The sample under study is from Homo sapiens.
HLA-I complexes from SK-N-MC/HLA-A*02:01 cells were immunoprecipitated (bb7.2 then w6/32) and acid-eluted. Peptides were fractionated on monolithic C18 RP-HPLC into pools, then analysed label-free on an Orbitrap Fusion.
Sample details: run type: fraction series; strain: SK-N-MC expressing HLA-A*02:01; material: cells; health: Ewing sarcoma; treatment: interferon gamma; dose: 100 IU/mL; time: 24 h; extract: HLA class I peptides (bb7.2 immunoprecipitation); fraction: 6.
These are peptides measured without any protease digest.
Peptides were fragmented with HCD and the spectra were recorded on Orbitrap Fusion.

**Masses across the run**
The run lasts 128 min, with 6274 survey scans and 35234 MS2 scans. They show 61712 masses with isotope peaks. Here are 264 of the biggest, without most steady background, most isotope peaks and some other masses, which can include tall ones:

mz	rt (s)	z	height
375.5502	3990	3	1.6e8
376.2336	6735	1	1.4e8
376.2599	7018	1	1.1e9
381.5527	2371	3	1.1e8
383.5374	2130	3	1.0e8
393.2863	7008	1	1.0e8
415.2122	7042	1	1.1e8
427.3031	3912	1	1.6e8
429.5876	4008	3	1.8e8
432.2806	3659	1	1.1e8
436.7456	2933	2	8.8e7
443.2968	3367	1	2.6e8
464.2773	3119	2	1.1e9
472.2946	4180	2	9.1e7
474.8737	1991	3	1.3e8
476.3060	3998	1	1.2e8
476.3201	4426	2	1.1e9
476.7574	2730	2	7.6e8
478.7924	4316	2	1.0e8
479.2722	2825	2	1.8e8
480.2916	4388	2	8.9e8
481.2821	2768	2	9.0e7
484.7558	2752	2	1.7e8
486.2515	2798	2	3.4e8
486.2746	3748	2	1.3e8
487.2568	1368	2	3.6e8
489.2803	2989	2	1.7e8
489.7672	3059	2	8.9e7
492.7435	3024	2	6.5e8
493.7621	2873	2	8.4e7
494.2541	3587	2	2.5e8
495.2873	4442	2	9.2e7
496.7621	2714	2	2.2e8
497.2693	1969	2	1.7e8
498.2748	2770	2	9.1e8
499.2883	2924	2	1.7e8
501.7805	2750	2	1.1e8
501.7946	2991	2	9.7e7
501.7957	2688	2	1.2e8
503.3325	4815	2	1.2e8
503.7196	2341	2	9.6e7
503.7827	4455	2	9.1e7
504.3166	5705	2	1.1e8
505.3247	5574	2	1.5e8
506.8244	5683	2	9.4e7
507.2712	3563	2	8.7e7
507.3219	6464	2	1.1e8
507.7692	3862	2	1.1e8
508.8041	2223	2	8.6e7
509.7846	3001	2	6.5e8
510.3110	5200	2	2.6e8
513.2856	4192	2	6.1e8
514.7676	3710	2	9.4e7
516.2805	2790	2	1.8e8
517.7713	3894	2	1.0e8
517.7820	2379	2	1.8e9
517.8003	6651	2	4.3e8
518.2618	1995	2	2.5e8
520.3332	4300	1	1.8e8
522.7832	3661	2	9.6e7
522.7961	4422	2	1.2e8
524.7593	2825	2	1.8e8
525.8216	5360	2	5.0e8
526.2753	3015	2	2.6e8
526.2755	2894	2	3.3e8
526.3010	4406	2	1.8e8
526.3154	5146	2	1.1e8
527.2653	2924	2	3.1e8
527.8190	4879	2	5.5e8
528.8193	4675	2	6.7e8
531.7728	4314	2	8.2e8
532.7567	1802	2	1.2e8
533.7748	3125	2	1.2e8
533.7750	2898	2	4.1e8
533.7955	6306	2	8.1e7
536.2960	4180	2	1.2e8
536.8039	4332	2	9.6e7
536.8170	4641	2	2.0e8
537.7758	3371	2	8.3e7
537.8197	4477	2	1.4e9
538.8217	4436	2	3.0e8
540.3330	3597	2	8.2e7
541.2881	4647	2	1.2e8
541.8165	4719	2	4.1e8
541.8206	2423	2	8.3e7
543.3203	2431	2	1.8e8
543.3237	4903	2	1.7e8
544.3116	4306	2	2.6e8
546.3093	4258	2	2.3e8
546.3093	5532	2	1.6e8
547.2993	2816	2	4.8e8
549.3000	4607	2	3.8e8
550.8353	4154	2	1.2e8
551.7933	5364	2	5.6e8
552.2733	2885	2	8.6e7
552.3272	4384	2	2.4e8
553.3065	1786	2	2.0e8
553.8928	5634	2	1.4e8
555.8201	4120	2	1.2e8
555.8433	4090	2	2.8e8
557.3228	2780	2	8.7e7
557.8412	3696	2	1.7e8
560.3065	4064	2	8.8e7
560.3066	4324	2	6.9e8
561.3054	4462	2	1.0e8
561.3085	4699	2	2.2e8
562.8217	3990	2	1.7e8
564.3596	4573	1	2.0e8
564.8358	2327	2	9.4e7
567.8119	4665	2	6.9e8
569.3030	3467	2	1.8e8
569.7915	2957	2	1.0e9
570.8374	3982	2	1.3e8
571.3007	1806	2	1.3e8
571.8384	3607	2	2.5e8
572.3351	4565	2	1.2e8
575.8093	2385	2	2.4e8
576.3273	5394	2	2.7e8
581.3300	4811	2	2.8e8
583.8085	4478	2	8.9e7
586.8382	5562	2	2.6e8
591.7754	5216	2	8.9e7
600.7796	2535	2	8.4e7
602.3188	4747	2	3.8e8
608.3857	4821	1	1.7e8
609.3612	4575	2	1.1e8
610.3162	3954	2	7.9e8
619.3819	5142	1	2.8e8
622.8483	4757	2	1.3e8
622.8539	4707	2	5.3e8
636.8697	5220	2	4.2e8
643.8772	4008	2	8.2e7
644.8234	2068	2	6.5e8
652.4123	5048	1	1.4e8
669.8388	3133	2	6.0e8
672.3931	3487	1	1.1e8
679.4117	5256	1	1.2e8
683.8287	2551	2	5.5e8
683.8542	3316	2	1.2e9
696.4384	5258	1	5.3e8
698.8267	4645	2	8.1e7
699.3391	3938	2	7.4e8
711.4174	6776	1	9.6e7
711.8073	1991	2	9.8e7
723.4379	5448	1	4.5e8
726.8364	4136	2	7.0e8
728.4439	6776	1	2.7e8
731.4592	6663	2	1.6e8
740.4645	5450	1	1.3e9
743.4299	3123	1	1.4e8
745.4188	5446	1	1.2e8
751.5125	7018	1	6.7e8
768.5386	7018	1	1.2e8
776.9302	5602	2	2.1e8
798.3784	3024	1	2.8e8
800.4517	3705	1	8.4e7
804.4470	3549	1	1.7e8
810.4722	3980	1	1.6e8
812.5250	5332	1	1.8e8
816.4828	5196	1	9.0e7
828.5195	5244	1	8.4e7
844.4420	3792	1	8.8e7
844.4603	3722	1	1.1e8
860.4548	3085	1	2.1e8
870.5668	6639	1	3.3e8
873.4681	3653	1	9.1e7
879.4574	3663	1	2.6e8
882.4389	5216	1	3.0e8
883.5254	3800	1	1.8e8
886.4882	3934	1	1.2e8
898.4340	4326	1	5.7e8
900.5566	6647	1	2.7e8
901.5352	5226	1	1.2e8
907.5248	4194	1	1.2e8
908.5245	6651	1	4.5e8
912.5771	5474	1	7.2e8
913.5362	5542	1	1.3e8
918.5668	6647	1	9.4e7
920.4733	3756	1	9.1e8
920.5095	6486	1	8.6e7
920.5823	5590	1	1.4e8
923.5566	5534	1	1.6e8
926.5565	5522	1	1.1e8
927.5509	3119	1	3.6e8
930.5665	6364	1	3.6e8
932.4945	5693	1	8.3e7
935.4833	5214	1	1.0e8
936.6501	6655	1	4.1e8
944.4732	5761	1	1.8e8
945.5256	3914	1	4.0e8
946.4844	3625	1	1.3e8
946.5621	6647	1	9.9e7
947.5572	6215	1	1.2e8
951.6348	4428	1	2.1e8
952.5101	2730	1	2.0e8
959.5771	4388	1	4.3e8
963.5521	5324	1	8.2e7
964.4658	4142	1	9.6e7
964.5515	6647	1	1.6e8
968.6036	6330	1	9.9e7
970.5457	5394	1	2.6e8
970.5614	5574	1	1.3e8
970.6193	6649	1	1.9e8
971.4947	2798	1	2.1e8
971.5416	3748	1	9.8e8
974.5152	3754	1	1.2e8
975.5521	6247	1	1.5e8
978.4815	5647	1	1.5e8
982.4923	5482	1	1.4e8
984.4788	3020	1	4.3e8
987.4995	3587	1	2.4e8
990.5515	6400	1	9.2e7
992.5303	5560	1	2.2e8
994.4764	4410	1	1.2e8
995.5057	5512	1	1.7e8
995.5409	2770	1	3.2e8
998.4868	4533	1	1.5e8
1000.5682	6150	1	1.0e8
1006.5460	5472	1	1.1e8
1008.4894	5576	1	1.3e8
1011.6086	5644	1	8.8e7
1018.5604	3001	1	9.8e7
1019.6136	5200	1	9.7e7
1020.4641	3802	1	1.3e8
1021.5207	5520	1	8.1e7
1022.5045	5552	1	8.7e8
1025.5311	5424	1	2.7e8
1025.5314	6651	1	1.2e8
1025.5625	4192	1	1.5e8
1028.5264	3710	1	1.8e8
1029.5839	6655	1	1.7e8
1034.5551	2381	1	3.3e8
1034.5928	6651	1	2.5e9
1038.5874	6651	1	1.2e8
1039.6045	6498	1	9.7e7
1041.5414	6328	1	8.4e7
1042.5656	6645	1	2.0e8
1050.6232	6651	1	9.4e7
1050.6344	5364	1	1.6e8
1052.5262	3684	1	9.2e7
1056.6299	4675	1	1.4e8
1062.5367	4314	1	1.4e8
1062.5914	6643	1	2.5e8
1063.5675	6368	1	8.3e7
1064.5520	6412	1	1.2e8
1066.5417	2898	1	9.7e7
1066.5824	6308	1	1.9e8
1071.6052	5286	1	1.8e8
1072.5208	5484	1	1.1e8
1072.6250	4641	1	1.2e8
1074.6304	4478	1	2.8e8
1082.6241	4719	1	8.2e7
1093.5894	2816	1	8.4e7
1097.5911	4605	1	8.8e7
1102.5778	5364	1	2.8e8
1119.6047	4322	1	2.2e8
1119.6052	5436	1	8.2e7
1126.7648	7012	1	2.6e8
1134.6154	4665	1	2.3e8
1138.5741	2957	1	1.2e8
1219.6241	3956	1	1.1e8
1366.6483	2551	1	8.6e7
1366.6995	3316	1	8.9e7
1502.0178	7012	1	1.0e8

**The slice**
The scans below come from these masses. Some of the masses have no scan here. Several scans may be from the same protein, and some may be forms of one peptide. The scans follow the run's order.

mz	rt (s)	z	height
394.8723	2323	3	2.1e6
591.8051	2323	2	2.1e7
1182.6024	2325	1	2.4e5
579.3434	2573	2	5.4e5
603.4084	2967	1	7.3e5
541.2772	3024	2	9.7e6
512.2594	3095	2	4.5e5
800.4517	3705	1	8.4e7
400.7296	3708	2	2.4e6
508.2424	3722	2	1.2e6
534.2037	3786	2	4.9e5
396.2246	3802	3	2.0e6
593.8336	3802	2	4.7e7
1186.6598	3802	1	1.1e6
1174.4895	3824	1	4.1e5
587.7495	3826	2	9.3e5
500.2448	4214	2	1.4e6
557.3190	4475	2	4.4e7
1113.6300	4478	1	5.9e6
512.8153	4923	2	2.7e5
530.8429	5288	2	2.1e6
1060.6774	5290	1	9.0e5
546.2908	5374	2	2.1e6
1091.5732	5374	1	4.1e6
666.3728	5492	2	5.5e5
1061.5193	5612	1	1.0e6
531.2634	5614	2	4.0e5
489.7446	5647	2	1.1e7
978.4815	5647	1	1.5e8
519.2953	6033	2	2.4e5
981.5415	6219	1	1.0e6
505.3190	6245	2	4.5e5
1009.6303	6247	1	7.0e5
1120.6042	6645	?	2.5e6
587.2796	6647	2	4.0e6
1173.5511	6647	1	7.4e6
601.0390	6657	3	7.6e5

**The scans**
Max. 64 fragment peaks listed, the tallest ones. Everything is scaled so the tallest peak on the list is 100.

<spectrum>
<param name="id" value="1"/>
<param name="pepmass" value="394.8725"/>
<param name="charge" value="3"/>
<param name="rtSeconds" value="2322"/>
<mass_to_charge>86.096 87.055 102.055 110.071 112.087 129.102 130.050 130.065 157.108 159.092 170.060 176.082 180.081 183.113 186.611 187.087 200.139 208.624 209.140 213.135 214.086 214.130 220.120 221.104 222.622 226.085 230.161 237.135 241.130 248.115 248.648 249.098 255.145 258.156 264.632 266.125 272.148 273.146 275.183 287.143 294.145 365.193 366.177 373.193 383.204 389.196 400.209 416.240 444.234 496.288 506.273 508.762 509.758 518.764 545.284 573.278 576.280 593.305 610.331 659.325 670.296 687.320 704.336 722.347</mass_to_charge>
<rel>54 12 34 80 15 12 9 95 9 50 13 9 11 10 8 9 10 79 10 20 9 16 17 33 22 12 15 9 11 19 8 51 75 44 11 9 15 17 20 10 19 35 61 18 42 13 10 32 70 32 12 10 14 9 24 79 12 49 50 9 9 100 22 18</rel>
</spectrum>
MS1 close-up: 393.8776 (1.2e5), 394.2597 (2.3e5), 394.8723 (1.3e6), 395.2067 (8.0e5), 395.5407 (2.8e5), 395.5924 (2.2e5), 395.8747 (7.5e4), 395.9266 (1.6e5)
Sequence: RTWENIQHV, very strong, 99%
From: Mediator of RNA polymerase II transcription subunit 13-like (MED13L, Q71F56)
Fragment ions: 86.096: immonium L/I; 87.055: immonium N; 102.055: immonium E; 110.071: immonium H; 112.087: immonium R-NH3; 159.092: immonium W; 222.622: b3++; 230.161: a2; 237.135: y2-H2O; 241.130: b2-NH3; 248.648: y4++; 255.145: y2; 258.156: b2; 266.125: int(QH); 287.143: b4++; 365.193: y3-H2O; 366.177: y3-NH3; 383.204: y3; 389.196: prec-NH3+++; 416.240: a3; 444.234: b3; 496.288: y4; 545.284: a4; 573.278: b4; 593.305: y5-NH3; 610.331: y5; 659.325: a5; 670.296: b5-NH3; 687.320: b5; 722.347: y6-NH3

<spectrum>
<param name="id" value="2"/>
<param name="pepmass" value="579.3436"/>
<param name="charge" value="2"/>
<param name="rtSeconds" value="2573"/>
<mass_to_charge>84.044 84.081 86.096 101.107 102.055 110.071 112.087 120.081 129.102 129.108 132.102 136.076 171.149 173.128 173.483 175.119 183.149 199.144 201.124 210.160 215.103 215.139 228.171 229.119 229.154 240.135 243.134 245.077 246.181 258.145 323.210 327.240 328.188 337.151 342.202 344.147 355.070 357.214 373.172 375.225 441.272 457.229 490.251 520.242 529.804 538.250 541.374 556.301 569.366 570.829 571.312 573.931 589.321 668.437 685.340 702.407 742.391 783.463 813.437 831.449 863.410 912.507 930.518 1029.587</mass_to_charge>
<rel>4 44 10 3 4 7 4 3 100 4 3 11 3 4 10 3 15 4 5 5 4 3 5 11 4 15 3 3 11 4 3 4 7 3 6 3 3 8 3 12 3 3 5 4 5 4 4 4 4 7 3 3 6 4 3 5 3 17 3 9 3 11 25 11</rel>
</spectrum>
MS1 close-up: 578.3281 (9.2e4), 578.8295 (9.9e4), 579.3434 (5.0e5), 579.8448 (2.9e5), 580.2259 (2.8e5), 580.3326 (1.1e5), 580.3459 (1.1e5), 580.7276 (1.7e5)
Sequence: KVVEIVDEKV, very strong, 99%
From: La-related protein 1 (LARP1, Q6PKG0)
Fragment ions: 84.044: immonium E-H2O; 84.081: immonium K-NH3; 86.096: immonium L/I; 101.107: a1; 102.055: immonium E; 210.160: b2-H2O; 228.171: b2; 229.154: y2-NH3; 246.181: y2; 327.240: b3; 328.188: int(VVE); 342.202: int(VEI); 344.147: int(VDE); 357.214: y3-H2O; 373.172: int(DEK); 375.225: y3; 441.272: int(VVEI); 457.229: int(EIVD); 490.251: y4; 541.374: a5; 569.366: b5; 570.829: prec-NH3++; 571.312: y5-H2O; 589.321: y5; 668.437: b6; 702.407: y6; 783.463: b7; 813.437: y7-H2O; 831.449: y7; 912.507: b8; 930.518: y8; 1029.587: y9

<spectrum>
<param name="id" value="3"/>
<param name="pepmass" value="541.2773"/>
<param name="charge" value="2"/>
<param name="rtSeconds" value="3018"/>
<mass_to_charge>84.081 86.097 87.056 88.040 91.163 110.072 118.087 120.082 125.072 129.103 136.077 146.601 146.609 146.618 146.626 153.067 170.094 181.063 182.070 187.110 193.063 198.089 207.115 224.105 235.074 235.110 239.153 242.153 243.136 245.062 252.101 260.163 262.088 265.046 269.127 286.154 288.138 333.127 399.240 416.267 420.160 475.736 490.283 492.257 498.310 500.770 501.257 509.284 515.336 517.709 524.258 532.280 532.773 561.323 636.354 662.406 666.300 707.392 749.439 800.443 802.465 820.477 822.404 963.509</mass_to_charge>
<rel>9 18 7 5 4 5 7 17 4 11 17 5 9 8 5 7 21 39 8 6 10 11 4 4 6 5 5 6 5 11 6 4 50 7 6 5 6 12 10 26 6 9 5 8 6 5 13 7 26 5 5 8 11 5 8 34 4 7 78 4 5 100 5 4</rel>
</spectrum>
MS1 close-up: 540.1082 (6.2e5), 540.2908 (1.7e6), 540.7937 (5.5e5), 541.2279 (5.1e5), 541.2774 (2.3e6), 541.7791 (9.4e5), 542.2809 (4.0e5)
Sequence: NM[Oxidation]ASFVRQL, very strong, 99%
From: Heat shock factor protein 2 (HSF2, Q03933) (or a close relative)
Fragment ions: 86.097: immonium L/I; 87.056: a1; 120.082: immonium F; 198.089: b2-CH4SO; 207.115: int(SF-CO); 235.110: int(SF); 242.153: y2-H2O; 243.136: y2-NH3; 245.062: b2-NH3; 260.163: y2; 262.088: b2; 269.127: b3-CH4SO; 333.127: b3; 399.240: y3-NH3; 416.267: y3; 420.160: b4; 475.736: b8++; 490.283: int(SFVR); 498.310: y4-NH3; 509.284: prec-CH4SO++; 515.336: y4; 532.280: prec-H2O++; 532.773: prec-NH3++; 662.406: y5; 666.300: b6; 749.439: y6; 802.465: y7-H2O; 820.477: y7; 822.404: b7

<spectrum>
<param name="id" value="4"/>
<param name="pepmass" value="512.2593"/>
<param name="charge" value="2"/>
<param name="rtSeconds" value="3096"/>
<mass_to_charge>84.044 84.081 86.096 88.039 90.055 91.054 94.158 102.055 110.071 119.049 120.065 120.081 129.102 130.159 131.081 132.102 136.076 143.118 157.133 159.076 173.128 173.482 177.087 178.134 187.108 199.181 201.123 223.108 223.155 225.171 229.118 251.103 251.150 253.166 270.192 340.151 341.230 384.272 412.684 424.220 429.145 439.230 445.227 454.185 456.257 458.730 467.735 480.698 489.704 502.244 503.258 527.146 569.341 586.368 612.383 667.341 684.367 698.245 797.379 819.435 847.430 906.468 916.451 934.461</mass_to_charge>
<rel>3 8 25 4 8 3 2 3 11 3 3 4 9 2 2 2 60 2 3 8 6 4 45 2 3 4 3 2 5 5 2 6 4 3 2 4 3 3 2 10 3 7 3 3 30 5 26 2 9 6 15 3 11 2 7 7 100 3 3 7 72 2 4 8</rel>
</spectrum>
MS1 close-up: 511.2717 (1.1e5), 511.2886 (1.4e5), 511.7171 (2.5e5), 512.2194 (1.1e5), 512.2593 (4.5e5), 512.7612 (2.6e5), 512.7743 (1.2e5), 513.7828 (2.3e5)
Sequence: RLADLDYSA, very strong, 99%
From: Transcription factor ATOH8 (ATOH8, Q96SQ7)
Fragment ions: 86.096: immonium L/I; 88.039: immonium D; 90.055: y1; 136.076: immonium Y; 159.076: y2-H2O; 177.087: y2; 201.123: int(DL-CO); 223.108: int(YS-CO); 229.118: int(DL); 251.103: int(YS); 253.166: b2-NH3; 270.192: b2; 340.151: y3; 341.230: b3; 424.220: b7++; 439.230: b4-NH3; 456.257: b4; 458.730: b8-H2O++; 467.735: b8++; 503.258: prec-H2O++; 569.341: b5; 667.341: b6-NH3; 684.367: b6; 819.435: a7; 847.430: b7; 906.468: a8; 916.451: b8-H2O; 934.461: b8

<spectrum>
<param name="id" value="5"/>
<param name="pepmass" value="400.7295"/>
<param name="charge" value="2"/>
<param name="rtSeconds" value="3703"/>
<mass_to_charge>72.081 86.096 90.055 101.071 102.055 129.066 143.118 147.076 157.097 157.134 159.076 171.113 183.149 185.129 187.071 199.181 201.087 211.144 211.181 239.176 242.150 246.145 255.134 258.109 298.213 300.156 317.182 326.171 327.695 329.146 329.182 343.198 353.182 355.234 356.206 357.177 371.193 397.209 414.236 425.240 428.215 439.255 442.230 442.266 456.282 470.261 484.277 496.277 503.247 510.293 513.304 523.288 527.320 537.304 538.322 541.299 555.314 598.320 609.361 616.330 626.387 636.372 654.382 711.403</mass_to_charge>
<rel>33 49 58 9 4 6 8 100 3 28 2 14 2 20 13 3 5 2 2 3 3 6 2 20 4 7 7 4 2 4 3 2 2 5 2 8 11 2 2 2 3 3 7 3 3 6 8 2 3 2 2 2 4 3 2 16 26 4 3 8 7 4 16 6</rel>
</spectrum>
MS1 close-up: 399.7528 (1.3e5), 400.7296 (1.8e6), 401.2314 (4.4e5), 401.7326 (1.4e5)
Sequence: ALIGEAVGA, very strong, 99%
From: Nucleolar protein 56 (NOP56, O00567)
Fragment ions: 72.081: immonium V; 86.096: immonium L/I; 90.055: y1; 102.055: immonium E; 129.066: y2-H2O; 143.118: int(IG-CO); 147.076: y2; 157.097: int(VG); 157.134: a2; 159.076: int(GE-CO); 171.113: int(IG); 185.129: b2; 187.071: int(GE); 201.087: int(EA); 246.145: y3; 258.109: int(GEA); 298.213: b3; 300.156: int(IGE); 317.182: y4; 355.234: b4; 357.177: int(GEAV); 371.193: int(IGEA); 428.215: y5-H2O; 456.282: a5; 484.277: b5; 503.247: y6; 527.320: a6; 537.304: b6-H2O; 555.314: b6; 598.320: y7-H2O; 616.330: y7; 626.387: a7; 636.372: b7-H2O; 654.382: b7; 711.403: b8

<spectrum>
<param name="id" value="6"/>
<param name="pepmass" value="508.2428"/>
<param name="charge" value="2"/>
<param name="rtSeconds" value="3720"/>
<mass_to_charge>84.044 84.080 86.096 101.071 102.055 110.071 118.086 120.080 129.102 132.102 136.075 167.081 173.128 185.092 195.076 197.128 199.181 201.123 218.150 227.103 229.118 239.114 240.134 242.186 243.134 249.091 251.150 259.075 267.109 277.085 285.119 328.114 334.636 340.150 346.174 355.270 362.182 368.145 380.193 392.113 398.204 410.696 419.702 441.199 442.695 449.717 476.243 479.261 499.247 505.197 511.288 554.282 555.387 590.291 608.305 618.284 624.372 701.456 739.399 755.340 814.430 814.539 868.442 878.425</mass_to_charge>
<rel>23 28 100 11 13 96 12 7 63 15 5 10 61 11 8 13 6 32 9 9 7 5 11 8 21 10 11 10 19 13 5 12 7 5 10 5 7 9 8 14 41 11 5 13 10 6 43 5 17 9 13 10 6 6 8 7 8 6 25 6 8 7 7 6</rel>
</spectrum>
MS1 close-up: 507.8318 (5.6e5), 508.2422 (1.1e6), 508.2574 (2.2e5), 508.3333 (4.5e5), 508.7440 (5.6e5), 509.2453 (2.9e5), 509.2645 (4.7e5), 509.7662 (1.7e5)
Sequence: M[Oxidation]EDLIHEI, very strong, 99%
From: Large ribosomal subunit protein uL30 (RPL7, P18124)
Fragment ions: 84.044: immonium E-H2O; 86.096: immonium L/I; 102.055: immonium E; 110.071: immonium H; 132.102: y1; 201.123: int(DL-CO); 229.118: int(DL); 239.114: int(HE-CO); 243.134: y2-H2O; 249.091: a2; 251.150: int(IH); 259.075: b2-H2O; 267.109: int(HE); 277.085: b2; 328.114: b3-CH4SO; 380.193: y3-H2O; 392.113: b3; 398.204: y3; 441.199: b4-CH4SO; 442.695: b7++; 476.243: prec-CH4SO++; 479.261: int(DLIH); 505.197: b4; 511.288: y4; 554.282: b5-CH4SO; 618.284: b5; 624.372: y5; 739.399: y6; 755.340: b6; 868.442: y7

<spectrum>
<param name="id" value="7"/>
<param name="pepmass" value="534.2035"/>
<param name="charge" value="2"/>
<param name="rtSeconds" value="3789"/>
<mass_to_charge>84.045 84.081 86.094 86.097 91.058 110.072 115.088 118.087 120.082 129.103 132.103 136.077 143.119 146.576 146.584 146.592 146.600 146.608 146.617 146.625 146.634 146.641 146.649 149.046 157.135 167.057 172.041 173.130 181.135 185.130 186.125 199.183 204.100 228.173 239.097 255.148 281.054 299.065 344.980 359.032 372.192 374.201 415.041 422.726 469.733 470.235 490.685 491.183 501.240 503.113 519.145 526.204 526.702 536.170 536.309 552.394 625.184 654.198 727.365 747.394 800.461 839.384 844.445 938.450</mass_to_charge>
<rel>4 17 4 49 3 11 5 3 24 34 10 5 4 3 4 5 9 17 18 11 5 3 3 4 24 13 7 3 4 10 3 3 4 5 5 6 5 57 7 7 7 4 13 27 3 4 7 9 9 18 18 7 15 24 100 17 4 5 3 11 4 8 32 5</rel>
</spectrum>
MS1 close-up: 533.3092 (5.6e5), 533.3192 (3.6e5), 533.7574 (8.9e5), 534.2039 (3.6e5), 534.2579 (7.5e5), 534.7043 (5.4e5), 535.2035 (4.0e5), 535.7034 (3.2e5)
Sequence: no reliable match

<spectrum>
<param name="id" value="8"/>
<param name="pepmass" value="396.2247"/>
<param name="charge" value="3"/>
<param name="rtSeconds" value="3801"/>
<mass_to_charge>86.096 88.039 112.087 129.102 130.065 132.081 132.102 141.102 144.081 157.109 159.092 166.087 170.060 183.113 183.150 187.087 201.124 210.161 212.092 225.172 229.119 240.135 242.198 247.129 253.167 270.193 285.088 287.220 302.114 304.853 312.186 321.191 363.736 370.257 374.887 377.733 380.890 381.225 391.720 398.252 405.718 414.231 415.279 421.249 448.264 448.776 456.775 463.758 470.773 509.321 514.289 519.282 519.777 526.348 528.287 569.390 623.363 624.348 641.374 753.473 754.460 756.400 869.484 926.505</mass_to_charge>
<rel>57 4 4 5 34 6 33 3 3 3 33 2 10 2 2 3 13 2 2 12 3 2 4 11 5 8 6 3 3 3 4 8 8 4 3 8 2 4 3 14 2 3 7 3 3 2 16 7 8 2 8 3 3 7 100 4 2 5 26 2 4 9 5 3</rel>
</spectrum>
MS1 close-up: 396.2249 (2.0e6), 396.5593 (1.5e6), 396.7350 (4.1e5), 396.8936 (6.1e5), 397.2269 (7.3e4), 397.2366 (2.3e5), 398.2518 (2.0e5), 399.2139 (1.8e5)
Sequence: RLQKDIWDI, very strong, 99%
From: Guanylate-binding protein 2 (GBP2, P32456)
Fragment ions: 86.096: immonium L/I; 88.039: immonium D; 112.087: immonium R-NH3; 132.102: y1; 159.092: immonium W; 229.119: y2-H2O; 242.198: a2; 247.129: y2; 253.167: b2-NH3; 270.193: b2; 302.114: int(WD); 312.186: b5-H2O++; 321.191: b5++; 370.257: a3; 377.733: b6++; 381.225: b3-NH3; 398.252: b3; 470.773: b7++; 509.321: b4-NH3; 519.282: b8-H2O++; 519.777: b8-NH3++; 526.348: b4; 528.287: b8++; 623.363: b5-H2O; 624.348: b5-NH3; 641.374: b5; 754.460: b6

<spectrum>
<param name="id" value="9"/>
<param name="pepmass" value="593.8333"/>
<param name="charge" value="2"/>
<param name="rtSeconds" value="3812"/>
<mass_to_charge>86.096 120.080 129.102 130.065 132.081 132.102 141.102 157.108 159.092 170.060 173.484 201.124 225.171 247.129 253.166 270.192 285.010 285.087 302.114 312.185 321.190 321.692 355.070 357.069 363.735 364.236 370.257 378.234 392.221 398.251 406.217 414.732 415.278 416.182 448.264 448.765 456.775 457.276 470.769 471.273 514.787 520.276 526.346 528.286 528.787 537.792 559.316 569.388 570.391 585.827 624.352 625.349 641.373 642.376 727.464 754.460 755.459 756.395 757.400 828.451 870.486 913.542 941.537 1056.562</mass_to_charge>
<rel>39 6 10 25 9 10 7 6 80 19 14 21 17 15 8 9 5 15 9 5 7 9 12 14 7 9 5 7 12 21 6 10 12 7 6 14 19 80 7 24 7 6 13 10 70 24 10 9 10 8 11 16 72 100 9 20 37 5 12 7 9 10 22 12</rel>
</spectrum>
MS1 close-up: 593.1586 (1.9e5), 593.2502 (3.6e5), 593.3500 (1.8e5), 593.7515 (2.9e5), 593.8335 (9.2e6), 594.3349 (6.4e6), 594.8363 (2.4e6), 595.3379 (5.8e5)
Same neutral mass as scan 8, in a different charge state and at about the same time. Shared peaks include scan 8's b4, b5, b5++, b6, b7++, b8++, y1 and y2.
Sequence: RLQKDIWDI, very strong, 99%
From: Guanylate-binding protein 2 (GBP2, P32456)
Fragment ions: 86.096: immonium L/I; 132.102: y1; 159.092: immonium W; 247.129: y2; 253.166: b2-NH3; 270.192: b2; 312.185: b5-H2O++; 321.190: b5++; 370.257: a3; 398.251: b3; 470.769: b7++; 526.346: b4; 528.286: b8++; 624.352: b5-NH3; 641.373: b5; 754.460: b6

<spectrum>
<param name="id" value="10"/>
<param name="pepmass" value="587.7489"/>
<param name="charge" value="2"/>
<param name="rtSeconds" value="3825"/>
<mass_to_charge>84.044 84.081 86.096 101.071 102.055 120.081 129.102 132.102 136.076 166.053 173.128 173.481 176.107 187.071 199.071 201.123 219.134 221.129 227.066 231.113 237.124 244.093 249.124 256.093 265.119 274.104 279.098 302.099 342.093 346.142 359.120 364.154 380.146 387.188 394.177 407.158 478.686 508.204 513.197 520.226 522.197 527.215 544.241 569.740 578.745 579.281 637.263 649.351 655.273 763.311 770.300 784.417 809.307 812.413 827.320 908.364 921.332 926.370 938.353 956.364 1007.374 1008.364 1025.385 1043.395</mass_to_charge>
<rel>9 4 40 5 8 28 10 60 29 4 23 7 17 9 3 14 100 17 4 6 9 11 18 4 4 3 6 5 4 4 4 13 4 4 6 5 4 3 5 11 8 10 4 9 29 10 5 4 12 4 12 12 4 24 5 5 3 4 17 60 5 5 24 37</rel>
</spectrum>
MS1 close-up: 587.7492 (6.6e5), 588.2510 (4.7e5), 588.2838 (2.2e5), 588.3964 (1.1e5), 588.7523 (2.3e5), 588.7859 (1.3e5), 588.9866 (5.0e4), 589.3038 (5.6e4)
Sequence: FTYDQDGESL, very strong, 99%
From: SUN domain-containing protein 1 (SUN1, O94901)
Fragment ions: 84.044: immonium E-H2O; 86.096: immonium L/I; 101.071: immonium Q; 102.055: immonium E; 120.081: immonium F; 132.102: y1; 136.076: immonium Y; 187.071: int(GE); 201.123: y2-H2O; 219.134: y2; 221.129: a2; 231.113: b2-H2O; 237.124: int(TY-CO); 244.093: int(DQ); 249.124: b2; 256.093: int(GES-H2O); 265.119: int(TY); 274.104: int(GES); 279.098: int(YD); 302.099: int(DGE); 359.120: int(DQD); 380.146: int(TYD); 387.188: y4-H2O; 394.177: b3-H2O; 407.158: int(YDQ); 508.204: int(TYDQ); 520.226: y5; 527.215: b4; 578.745: prec-H2O++; 637.263: b5-H2O; 655.273: b5; 763.311: y7; 770.300: b6; 809.307: b7-H2O; 827.320: b7; 908.364: y8-H2O; 926.370: y8; 938.353: b8-H2O; 956.364: b8; 1025.385: b9-H2O; 1043.395: b9

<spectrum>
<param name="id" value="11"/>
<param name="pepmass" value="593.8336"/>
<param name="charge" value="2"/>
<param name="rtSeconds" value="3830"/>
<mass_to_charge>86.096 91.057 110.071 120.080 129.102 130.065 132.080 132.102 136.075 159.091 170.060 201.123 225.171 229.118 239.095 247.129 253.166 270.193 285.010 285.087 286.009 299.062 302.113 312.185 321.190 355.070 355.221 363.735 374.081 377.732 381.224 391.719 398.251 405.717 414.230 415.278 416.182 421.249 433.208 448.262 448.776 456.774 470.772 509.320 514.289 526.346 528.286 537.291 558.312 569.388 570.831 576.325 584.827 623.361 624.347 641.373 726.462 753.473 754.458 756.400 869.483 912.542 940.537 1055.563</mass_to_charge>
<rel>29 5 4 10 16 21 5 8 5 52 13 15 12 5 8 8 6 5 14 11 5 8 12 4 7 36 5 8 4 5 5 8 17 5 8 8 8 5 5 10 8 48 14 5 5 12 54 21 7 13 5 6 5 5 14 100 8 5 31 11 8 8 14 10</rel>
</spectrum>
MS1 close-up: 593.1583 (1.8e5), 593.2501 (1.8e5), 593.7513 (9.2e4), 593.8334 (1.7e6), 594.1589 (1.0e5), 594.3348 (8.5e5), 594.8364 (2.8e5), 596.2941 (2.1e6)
The same neutral mass as scan 8, at another charge and at about the same time. Shared peaks include that scan's b5, b5++, b6, b6++, b7++, b8++, y1 and y2.
Sequence: RLQKDIWDI, very strong, 99%
From: Guanylate-binding protein 2 (GBP2, P32456)
Fragment ions: 86.096: immonium L/I; 132.102: y1; 159.091: immonium W; 229.118: y2-H2O; 247.129: y2; 253.166: b2-NH3; 270.193: b2; 302.113: int(WD); 312.185: b5-H2O++; 321.190: b5++; 377.732: b6++; 381.224: b3-NH3; 398.251: b3; 433.208: y3; 470.772: b7++; 509.320: b4-NH3; 526.346: b4; 528.286: b8++; 584.827: prec-H2O++; 623.361: b5-H2O; 624.347: b5-NH3; 641.373: b5; 726.462: a6; 754.458: b6; 912.542: a7; 940.537: b7; 1055.563: b8

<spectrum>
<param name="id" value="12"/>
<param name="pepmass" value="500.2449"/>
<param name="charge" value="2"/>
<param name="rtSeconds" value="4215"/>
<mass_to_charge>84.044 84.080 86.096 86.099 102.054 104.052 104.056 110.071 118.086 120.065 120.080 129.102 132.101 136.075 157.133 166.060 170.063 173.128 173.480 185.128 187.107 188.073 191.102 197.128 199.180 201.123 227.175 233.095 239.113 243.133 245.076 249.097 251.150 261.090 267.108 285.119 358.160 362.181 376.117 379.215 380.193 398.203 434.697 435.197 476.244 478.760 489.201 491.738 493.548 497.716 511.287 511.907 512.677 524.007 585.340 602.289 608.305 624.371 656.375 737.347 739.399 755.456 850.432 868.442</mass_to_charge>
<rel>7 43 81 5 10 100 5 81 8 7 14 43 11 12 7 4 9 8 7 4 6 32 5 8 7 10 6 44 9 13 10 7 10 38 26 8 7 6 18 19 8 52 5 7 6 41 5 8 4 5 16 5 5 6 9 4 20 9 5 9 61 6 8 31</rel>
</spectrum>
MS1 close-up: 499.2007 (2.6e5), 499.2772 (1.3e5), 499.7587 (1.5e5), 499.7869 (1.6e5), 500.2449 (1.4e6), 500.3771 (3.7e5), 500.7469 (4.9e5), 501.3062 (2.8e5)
Relative to scan 6, this peptide measures about 16.00 Da lighter. Shared peaks include that scan's y1, y3, y4, y5, y6 and y7. Moved by the same mass, divided by the ion's charge: that scan's b2 to 261.090, b3 to 376.117, b4 to 489.201, b5 to 602.289, b7++ to 434.697.
Sequence: MEDLIHEI, very strong, 99%
From: Large ribosomal subunit protein uL30 (RPL7, P18124)
Fragment ions: 84.044: immonium E-H2O; 86.096: immonium L/I; 102.054: immonium E; 104.052: immonium M; 110.071: immonium H; 132.101: y1; 199.180: int(LI-CO); 227.175: int(LI); 233.095: a2; 239.113: int(HE-CO); 243.133: y2-H2O; 245.076: int(ED); 249.097: int(HE-H2O); 251.150: int(IH); 261.090: b2; 267.108: int(HE); 358.160: int(EDL); 376.117: b3; 380.193: y3-H2O; 398.203: y3; 434.697: b7++; 489.201: b4; 511.287: y4; 602.289: b5; 624.371: y5; 739.399: y6; 850.432: y7-H2O; 868.442: y7

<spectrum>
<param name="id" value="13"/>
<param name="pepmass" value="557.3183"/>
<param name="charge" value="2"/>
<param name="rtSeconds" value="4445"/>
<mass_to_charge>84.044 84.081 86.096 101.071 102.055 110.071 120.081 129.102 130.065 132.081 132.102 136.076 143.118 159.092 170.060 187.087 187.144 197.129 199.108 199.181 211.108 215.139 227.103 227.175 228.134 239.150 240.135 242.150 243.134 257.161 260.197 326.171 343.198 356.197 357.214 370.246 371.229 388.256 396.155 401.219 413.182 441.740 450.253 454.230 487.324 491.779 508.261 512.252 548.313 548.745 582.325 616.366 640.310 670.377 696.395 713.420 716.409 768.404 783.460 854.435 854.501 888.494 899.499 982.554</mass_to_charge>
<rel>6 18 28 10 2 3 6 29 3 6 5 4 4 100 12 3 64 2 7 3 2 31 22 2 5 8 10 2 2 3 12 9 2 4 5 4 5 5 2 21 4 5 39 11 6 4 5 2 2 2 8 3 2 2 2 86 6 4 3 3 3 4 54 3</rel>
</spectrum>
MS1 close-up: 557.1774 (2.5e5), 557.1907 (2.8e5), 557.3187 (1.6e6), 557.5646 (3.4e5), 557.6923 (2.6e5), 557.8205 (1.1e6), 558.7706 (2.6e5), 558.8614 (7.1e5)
Sequence: TLWPEVQKL, very strong, 99%
From: Elongator complex protein 2 (ELP2, Q6IA86)
Fragment ions: 84.044: immonium E-H2O; 84.081: immonium K-NH3; 86.096: immonium L/I; 101.071: immonium Q; 102.055: immonium E; 132.102: y1; 159.092: immonium W; 187.144: a2; 197.129: b2-H2O; 199.108: int(PE-CO); 215.139: b2; 227.103: int(PE); 228.134: int(VQ); 257.161: int(QK); 260.197: y2; 326.171: int(PEV); 357.214: y6++; 370.246: y3-H2O; 371.229: y3-NH3; 388.256: y3; 401.219: b3; 413.182: int(WPE); 441.740: y7-NH3++; 450.253: y7++; 454.230: int(PEVQ); 487.324: y4; 512.252: int(WPEV); 548.313: prec-H2O++; 582.325: int(PEVQK); 616.366: y5; 696.395: y6-NH3; 713.420: y6; 854.435: b7; 899.499: y7

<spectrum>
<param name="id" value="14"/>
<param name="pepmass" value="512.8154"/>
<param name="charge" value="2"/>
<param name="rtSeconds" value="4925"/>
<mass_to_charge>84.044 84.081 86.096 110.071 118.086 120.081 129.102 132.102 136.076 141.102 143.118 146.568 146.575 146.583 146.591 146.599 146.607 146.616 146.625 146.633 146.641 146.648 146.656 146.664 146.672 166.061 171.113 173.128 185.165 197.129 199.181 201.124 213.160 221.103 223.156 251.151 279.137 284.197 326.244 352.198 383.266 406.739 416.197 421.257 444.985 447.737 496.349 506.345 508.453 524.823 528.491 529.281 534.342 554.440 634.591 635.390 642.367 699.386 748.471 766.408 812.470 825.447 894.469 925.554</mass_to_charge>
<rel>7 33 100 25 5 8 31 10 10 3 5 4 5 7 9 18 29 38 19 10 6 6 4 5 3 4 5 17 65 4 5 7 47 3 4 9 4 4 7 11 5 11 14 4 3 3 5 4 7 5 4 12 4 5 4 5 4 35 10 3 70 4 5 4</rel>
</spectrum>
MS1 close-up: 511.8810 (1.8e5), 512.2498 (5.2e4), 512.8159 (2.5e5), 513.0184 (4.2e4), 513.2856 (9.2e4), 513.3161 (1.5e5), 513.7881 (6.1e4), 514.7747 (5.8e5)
Sequence: VILGIIHM[Oxidation]L, very strong, 99%
From: V-type proton ATPase 116 kDa subunit a 1 (ATP6V0A1, Q93050)
Fragment ions: 86.096: immonium L/I; 110.071: immonium H; 132.102: y1; 143.118: int(LG-CO); 171.113: int(LG); 185.165: a2; 213.160: b2; 223.156: int(IH-CO); 251.151: int(IH); 279.137: y2; 284.197: int(ILG); 326.244: b3; 352.198: y3-CH4SO; 383.266: b4; 406.739: y7++; 416.197: y3; 421.257: int(GIIH); 496.349: b5; 529.281: y4; 635.390: y6-CH4SO; 642.367: y5; 699.386: y6; 748.471: y7-CH4SO; 812.470: y7; 925.554: y8

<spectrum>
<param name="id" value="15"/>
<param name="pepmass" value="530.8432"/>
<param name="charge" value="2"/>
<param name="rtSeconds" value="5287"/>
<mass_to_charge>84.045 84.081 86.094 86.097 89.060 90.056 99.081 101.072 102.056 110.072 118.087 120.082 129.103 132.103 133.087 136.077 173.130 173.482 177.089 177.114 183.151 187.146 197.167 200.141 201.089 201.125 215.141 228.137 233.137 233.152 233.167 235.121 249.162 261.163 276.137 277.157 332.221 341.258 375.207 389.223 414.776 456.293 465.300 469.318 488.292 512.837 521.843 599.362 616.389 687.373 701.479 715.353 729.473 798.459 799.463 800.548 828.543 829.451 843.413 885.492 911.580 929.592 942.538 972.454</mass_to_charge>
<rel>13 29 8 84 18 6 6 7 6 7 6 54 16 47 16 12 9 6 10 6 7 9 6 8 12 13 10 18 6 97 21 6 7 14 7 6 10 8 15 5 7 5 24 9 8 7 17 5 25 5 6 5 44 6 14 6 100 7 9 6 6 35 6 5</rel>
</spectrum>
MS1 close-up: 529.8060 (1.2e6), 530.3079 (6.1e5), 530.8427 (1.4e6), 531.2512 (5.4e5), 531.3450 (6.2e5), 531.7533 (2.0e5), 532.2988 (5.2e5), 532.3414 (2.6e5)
Sequence: KIVQFIVTL, very strong, 99%
From: Heat shock factor protein 2 (HSF2, Q03933)
Fragment ions: 84.045: immonium Q-NH3; 84.081: immonium K-NH3; 86.097: immonium L/I; 101.072: immonium Q; 120.082: immonium F; 132.103: y1; 173.130: int(VT-CO); 200.141: int(VQ-CO); 201.125: int(VT); 215.141: y2-H2O; 228.137: int(VQ); 233.152: y2; 233.167: int(FI-CO); 261.163: int(FI); 276.137: int(QF); 332.221: y3; 341.258: b3; 375.207: int(VQF); 389.223: int(QFI); 414.776: b7++; 456.293: b8-H2O++; 465.300: b8++; 469.318: b4; 488.292: int(IVQF); 521.843: prec-H2O++; 599.362: b5-NH3; 616.389: b5; 701.479: a6; 729.473: b6; 800.548: a7; 828.543: b7; 911.580: b8-H2O; 929.592: b8

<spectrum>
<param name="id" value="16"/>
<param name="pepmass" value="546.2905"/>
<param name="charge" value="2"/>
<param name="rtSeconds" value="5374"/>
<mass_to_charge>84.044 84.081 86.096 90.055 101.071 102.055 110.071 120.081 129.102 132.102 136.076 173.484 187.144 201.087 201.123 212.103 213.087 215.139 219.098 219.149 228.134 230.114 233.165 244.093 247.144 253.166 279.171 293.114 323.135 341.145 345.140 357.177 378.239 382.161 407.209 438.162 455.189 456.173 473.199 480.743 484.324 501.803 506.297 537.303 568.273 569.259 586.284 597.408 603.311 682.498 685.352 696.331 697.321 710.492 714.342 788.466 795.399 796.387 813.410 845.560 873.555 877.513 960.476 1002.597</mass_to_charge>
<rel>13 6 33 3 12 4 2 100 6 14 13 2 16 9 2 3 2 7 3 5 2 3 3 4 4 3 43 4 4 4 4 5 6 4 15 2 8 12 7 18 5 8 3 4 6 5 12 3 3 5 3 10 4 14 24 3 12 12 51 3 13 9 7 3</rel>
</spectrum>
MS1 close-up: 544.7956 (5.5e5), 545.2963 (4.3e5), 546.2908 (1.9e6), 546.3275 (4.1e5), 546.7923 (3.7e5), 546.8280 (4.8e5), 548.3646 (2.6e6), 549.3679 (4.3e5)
Sequence: QTQDLQVFL, very strong, 99%
From: Protein broad-minded (TBC1D32, Q96NH3)
Fragment ions: 84.044: immonium Q-NH3; 86.096: immonium L/I; 101.071: a1; 120.081: immonium F; 132.102: y1; 212.103: b2-H2O; 213.087: b2-NH3; 219.149: int(VF-CO); 228.134: int(QV); 230.114: b2; 244.093: int(QD); 247.144: int(VF); 279.171: y2; 341.145: b3-NH3; 345.140: int(TQD); 357.177: int(QDL); 378.239: y3; 455.189: b4-H2O; 456.173: b4-NH3; 473.199: b4; 506.297: y4; 568.273: b5-H2O; 569.259: b5-NH3; 586.284: b5; 696.331: b6-H2O; 697.321: b6-NH3; 714.342: b6; 795.399: b7-H2O; 796.387: b7-NH3; 813.410: b7; 960.476: b8
Probably mixed in: TLLRLLYEA/2 at m/z 546.33, with 90.055: y1; 215.139: b2; 219.098: y2; 382.161: y3; 484.324: b4; 597.408: b5; 710.492: b6; 873.555: b7; 877.513: y7; 1002.597: b8

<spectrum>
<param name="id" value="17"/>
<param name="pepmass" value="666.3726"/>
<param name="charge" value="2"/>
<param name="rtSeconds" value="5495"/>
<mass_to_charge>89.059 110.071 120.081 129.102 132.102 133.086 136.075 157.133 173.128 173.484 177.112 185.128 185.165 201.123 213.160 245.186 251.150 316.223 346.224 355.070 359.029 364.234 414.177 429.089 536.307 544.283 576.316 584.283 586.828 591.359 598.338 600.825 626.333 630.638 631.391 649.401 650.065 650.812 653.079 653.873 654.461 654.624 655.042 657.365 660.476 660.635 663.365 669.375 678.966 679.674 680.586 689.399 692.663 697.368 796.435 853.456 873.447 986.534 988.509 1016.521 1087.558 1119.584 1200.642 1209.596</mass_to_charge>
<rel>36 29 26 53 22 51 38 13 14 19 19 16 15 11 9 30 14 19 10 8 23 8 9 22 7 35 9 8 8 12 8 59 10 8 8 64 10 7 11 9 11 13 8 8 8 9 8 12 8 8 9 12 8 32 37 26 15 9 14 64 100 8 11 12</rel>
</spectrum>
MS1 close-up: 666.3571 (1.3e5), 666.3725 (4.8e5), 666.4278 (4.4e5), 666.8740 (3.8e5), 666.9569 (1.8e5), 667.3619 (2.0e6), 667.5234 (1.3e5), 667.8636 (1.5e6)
Sequence: VLFEHAVGYALL, very strong, 99%
From: Nucleolar protein 56 (NOP56, O00567)
Fragment ions: 110.071: immonium H; 120.081: immonium F; 132.102: y1; 136.075: immonium Y; 157.133: int(AL-CO); 185.128: int(AL); 185.165: a2; 213.160: b2; 245.186: y2; 316.223: y3; 414.177: int(FEH); 536.307: y5; 544.283: b10++; 598.338: a5; 600.825: b11++; 626.333: b5; 657.365: prec-H2O++; 669.375: a6; 697.368: b6; 796.435: b7; 853.456: b8; 1016.521: b9; 1087.558: b10; 1119.584: y10; 1200.642: b11

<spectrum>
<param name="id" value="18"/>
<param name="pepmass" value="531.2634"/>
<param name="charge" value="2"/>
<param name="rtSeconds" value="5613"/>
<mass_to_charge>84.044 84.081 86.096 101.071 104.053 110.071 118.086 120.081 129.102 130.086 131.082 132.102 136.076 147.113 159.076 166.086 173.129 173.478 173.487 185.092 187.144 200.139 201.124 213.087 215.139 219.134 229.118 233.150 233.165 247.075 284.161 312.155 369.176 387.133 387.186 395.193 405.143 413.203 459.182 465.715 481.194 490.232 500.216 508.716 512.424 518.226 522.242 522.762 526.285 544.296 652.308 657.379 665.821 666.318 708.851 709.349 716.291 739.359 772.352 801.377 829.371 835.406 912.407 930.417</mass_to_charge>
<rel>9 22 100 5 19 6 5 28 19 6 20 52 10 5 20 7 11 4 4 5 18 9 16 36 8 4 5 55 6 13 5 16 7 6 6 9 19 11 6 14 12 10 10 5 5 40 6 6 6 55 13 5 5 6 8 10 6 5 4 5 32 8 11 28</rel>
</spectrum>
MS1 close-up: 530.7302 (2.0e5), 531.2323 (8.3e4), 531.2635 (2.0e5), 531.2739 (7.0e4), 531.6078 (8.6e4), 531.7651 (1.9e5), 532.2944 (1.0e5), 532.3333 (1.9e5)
Sequence: SAMDLPDVTL, very strong, 99%
From: Phosphatidate phosphatase LPIN2 (LPIN2, Q92539)
Fragment ions: 86.096: immonium L/I; 104.053: immonium M; 131.082: a2; 132.102: y1; 159.076: b2; 173.129: int(VT-CO); 185.092: int(PD-CO); 201.124: int(VT); 213.087: int(PD); 215.139: y2-H2O; 229.118: int(DL); 233.150: y2; 247.075: int(MD); 312.155: int(PDV); 387.133: b4-H2O; 405.143: b4; 413.203: int(PDVT); 490.232: a5; 500.216: b5-H2O; 518.226: b5; 526.285: y5-H2O; 544.296: y5; 657.379: y6; 801.377: a8; 829.371: b8; 912.407: b9-H2O; 930.417: b9

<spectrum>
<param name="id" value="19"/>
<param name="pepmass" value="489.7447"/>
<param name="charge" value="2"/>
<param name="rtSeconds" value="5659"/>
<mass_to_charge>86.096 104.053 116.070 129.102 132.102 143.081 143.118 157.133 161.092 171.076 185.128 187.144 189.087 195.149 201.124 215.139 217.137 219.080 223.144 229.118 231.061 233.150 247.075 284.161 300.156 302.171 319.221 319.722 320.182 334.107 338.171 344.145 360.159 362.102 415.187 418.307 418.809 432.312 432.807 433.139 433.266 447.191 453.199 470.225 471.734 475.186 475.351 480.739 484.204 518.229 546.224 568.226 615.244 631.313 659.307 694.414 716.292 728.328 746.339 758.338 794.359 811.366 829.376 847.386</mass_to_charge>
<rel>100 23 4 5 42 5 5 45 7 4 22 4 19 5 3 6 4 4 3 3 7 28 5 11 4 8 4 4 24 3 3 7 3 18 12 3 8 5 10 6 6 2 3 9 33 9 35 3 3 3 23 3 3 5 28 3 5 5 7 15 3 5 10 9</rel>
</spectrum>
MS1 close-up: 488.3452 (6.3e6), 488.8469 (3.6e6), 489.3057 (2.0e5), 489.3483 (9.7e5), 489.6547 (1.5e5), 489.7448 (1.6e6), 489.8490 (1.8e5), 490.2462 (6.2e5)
Sequence: ALDDMISTL, very strong, 99%
From: T-complex protein 1 subunit gamma (CCT3, P49368)
Fragment ions: 86.096: immonium L/I; 104.053: immonium M; 132.102: y1; 157.133: a2; 161.092: int(ST-CO); 171.076: int(ST-H2O); 185.128: b2; 189.087: int(ST); 201.124: int(IS); 215.139: y2-H2O; 219.080: int(DM-CO); 229.118: int(LD); 231.061: int(DD); 233.150: y2; 247.075: int(DM); 300.156: b3; 302.171: y3-H2O; 320.182: y3; 344.145: int(LDD); 360.159: int(DMI); 362.102: int(DDM); 415.187: b4; 433.266: y4; 447.191: int(DMIS); 475.186: int(LDDM); 480.739: prec-H2O++; 518.229: a5; 546.224: b5; 631.313: a6; 659.307: b6; 728.328: b7-H2O; 746.339: b7; 794.359: y7; 829.376: b8-H2O; 847.386: b8

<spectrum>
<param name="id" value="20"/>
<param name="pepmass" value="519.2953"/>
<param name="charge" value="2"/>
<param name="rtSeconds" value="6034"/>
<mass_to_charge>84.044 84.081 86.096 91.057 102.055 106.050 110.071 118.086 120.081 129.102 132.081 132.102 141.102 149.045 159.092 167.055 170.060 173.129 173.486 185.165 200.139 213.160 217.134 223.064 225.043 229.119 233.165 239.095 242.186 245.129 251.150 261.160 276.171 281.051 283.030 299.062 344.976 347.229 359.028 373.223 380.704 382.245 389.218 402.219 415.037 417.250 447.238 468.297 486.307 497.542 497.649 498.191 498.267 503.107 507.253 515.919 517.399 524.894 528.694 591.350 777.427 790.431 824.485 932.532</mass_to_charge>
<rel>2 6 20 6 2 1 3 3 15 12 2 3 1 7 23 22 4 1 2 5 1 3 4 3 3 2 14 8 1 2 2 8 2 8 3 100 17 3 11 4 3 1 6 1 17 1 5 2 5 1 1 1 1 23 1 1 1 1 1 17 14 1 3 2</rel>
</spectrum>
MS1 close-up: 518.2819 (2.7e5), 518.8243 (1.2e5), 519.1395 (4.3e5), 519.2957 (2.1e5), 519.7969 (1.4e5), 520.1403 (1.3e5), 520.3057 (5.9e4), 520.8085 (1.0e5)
Sequence: FLWPFKLS, moderate, 80%
From: Large ribosomal subunit protein uL30 (RPL7, P18124), if the peptide is right
Fragment ions: 84.081: immonium K-NH3; 86.096: immonium L/I; 106.050: y1; 120.081: immonium F; 159.092: immonium W; 233.165: a2; 261.160: b2; 347.229: y3; 373.223: int(PFK); 380.704: y6-NH3++; 389.218: y6++; 447.238: b3; 486.307: int(PFKL); 591.350: y5; 777.427: y6; 932.532: b7

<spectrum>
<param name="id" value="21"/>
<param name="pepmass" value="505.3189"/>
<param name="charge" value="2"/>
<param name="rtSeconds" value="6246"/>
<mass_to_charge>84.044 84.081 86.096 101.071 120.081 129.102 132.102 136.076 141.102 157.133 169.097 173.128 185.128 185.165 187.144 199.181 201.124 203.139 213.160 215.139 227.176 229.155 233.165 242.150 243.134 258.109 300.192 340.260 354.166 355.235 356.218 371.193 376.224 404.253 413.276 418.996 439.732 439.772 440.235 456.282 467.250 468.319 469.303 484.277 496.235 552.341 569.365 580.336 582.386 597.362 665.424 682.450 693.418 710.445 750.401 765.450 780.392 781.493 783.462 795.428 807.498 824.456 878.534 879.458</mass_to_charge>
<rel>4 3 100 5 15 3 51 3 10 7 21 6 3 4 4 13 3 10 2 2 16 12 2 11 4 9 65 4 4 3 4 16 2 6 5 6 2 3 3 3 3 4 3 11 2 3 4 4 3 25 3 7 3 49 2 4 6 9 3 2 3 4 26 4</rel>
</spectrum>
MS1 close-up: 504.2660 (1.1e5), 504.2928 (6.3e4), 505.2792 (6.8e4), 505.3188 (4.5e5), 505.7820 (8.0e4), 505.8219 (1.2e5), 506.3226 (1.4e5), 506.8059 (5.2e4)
Sequence: LLEQLLPAL, strong, 90%
Fragment ions: 84.044: immonium E-H2O; 86.096: immonium L/I; 101.071: immonium Q; 132.102: y1; 141.102: int(PA-CO); 169.097: int(PA); 185.128: y2-H2O; 199.181: a2; 203.139: y2; 215.139: int(LE-CO); 227.176: b2; 242.150: int(QL); 243.134: int(LE); 258.109: int(EQ); 300.192: y3; 355.235: int(QLL); 356.218: b3; 371.193: int(LEQ); 413.276: y4; 456.282: a4; 467.250: b4-NH3; 484.277: b4; 569.365: a5; 580.336: b5-NH3; 597.362: b5; 682.450: a6; 693.418: b6-NH3; 710.445: b6; 765.450: y7-H2O; 783.462: y7; 807.498: b7; 878.534: b8

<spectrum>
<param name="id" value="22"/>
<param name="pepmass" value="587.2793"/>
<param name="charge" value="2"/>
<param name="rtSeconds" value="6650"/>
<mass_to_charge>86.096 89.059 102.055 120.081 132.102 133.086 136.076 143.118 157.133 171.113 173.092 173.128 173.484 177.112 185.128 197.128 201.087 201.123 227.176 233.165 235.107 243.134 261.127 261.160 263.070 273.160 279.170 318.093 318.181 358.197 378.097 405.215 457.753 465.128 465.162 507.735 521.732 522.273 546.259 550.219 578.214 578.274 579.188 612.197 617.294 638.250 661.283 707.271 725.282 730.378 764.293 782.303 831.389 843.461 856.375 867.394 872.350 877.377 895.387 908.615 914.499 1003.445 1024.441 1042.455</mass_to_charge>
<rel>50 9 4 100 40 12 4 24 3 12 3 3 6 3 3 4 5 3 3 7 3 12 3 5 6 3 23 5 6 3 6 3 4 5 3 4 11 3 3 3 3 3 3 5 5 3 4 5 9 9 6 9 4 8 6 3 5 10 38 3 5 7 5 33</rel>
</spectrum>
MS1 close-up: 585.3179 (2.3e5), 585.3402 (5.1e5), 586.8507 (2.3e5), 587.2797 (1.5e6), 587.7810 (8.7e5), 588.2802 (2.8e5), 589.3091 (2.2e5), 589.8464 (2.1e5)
Sequence: GLFSDDM[Oxidation]LFL, very strong, 99%
From: WD repeat-containing protein 47 (WDR47, O94967)
Fragment ions: 86.096: immonium L/I; 120.081: immonium F; 132.102: y1; 143.118: a2; 171.113: b2; 235.107: int(FS); 261.127: int(M[Oxidation]L); 261.160: y2-H2O; 263.070: int(DM[Oxidation]); 279.170: y2; 318.093: int(SDD); 318.181: b3; 378.097: int(DDM[Oxidation]); 405.215: b4; 465.128: int(SDDM[Oxidation]); 465.162: int(FSDD); 578.274: prec-H2O++; 764.293: b7-H2O; 782.303: b7; 831.389: b8-CH4SO; 856.375: y7; 867.394: a8; 877.377: b8-H2O; 895.387: b8; 1003.445: y8; 1024.441: b9-H2O; 1042.455: b9

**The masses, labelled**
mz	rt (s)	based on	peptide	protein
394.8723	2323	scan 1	RTWENIQHV	MED13L
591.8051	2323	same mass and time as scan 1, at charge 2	RTWENIQHV	MED13L
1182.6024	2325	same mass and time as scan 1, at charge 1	RTWENIQHV	MED13L
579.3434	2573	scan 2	KVVEIVDEKV	LARP1
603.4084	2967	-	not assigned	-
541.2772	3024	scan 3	NM[Oxidation]ASFVRQL	HSF2 (or a close relative)
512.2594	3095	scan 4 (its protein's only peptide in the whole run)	RLADLDYSA	ATOH8 (rests on one peptide)
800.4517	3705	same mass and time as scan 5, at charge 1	ALIGEAVGA	NOP56
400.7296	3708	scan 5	ALIGEAVGA	NOP56
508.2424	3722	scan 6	M[Oxidation]EDLIHEI	RPL7
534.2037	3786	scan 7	not assigned	-
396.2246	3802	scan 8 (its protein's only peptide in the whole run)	RLQKDIWDI	GBP2 (rests on one peptide)
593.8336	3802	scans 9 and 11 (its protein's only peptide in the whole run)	RLQKDIWDI	GBP2 (rests on one peptide)
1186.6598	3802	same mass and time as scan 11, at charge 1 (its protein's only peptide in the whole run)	RLQKDIWDI	GBP2 (rests on one peptide)
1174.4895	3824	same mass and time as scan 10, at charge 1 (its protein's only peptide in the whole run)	FTYDQDGESL	SUN1 (rests on one peptide)
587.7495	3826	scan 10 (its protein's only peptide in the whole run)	FTYDQDGESL	SUN1 (rests on one peptide)
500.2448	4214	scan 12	MEDLIHEI	RPL7
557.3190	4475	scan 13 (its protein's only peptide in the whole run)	TLWPEVQKL	ELP2 (rests on one peptide)
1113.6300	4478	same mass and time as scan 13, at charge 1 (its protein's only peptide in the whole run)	TLWPEVQKL	ELP2 (rests on one peptide)
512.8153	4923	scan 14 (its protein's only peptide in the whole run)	VILGIIHM[Oxidation]L	ATP6V0A1 (rests on one peptide)
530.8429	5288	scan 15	KIVQFIVTL	HSF2
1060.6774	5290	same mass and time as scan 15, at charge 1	KIVQFIVTL	HSF2
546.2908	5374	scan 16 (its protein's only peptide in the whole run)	QTQDLQVFL	TBC1D32 (rests on one peptide)
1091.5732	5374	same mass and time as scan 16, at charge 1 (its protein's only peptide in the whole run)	QTQDLQVFL	TBC1D32 (rests on one peptide)
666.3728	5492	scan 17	VLFEHAVGYALL	NOP56
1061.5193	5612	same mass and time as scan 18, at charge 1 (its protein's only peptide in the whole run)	SAMDLPDVTL	LPIN2 (rests on one peptide)
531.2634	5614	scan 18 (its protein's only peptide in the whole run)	SAMDLPDVTL	LPIN2 (rests on one peptide)
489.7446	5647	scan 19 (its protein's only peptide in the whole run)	ALDDMISTL	CCT3 (rests on one peptide)
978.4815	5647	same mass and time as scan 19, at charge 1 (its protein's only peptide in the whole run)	ALDDMISTL	CCT3 (rests on one peptide)
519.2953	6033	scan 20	FLWPFKLS (uncertain)	RPL7, if the peptide is right
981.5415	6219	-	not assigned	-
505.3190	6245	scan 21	LLEQLLPAL	-
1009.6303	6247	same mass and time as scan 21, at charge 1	LLEQLLPAL	-
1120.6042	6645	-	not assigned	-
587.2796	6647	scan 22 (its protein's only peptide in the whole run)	GLFSDDM[Oxidation]LFL	WDR47 (rests on one peptide)
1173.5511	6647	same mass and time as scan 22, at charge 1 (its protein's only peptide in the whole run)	GLFSDDM[Oxidation]LFL	WDR47 (rests on one peptide)
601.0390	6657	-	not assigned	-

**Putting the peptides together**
- Scans 3 and 15: 2 peptides of Heat shock factor protein 2 (HSF2, Q03933). These scans cover residues 57-65 and 177-185 of its 536 residues. 1 of the peptides could also come from a close relative.
- Scans 5 and 17: 2 peptides of Nucleolar protein 56 (NOP56, O00567). These scans cover residues 6-17 and 298-306 of its 594 residues.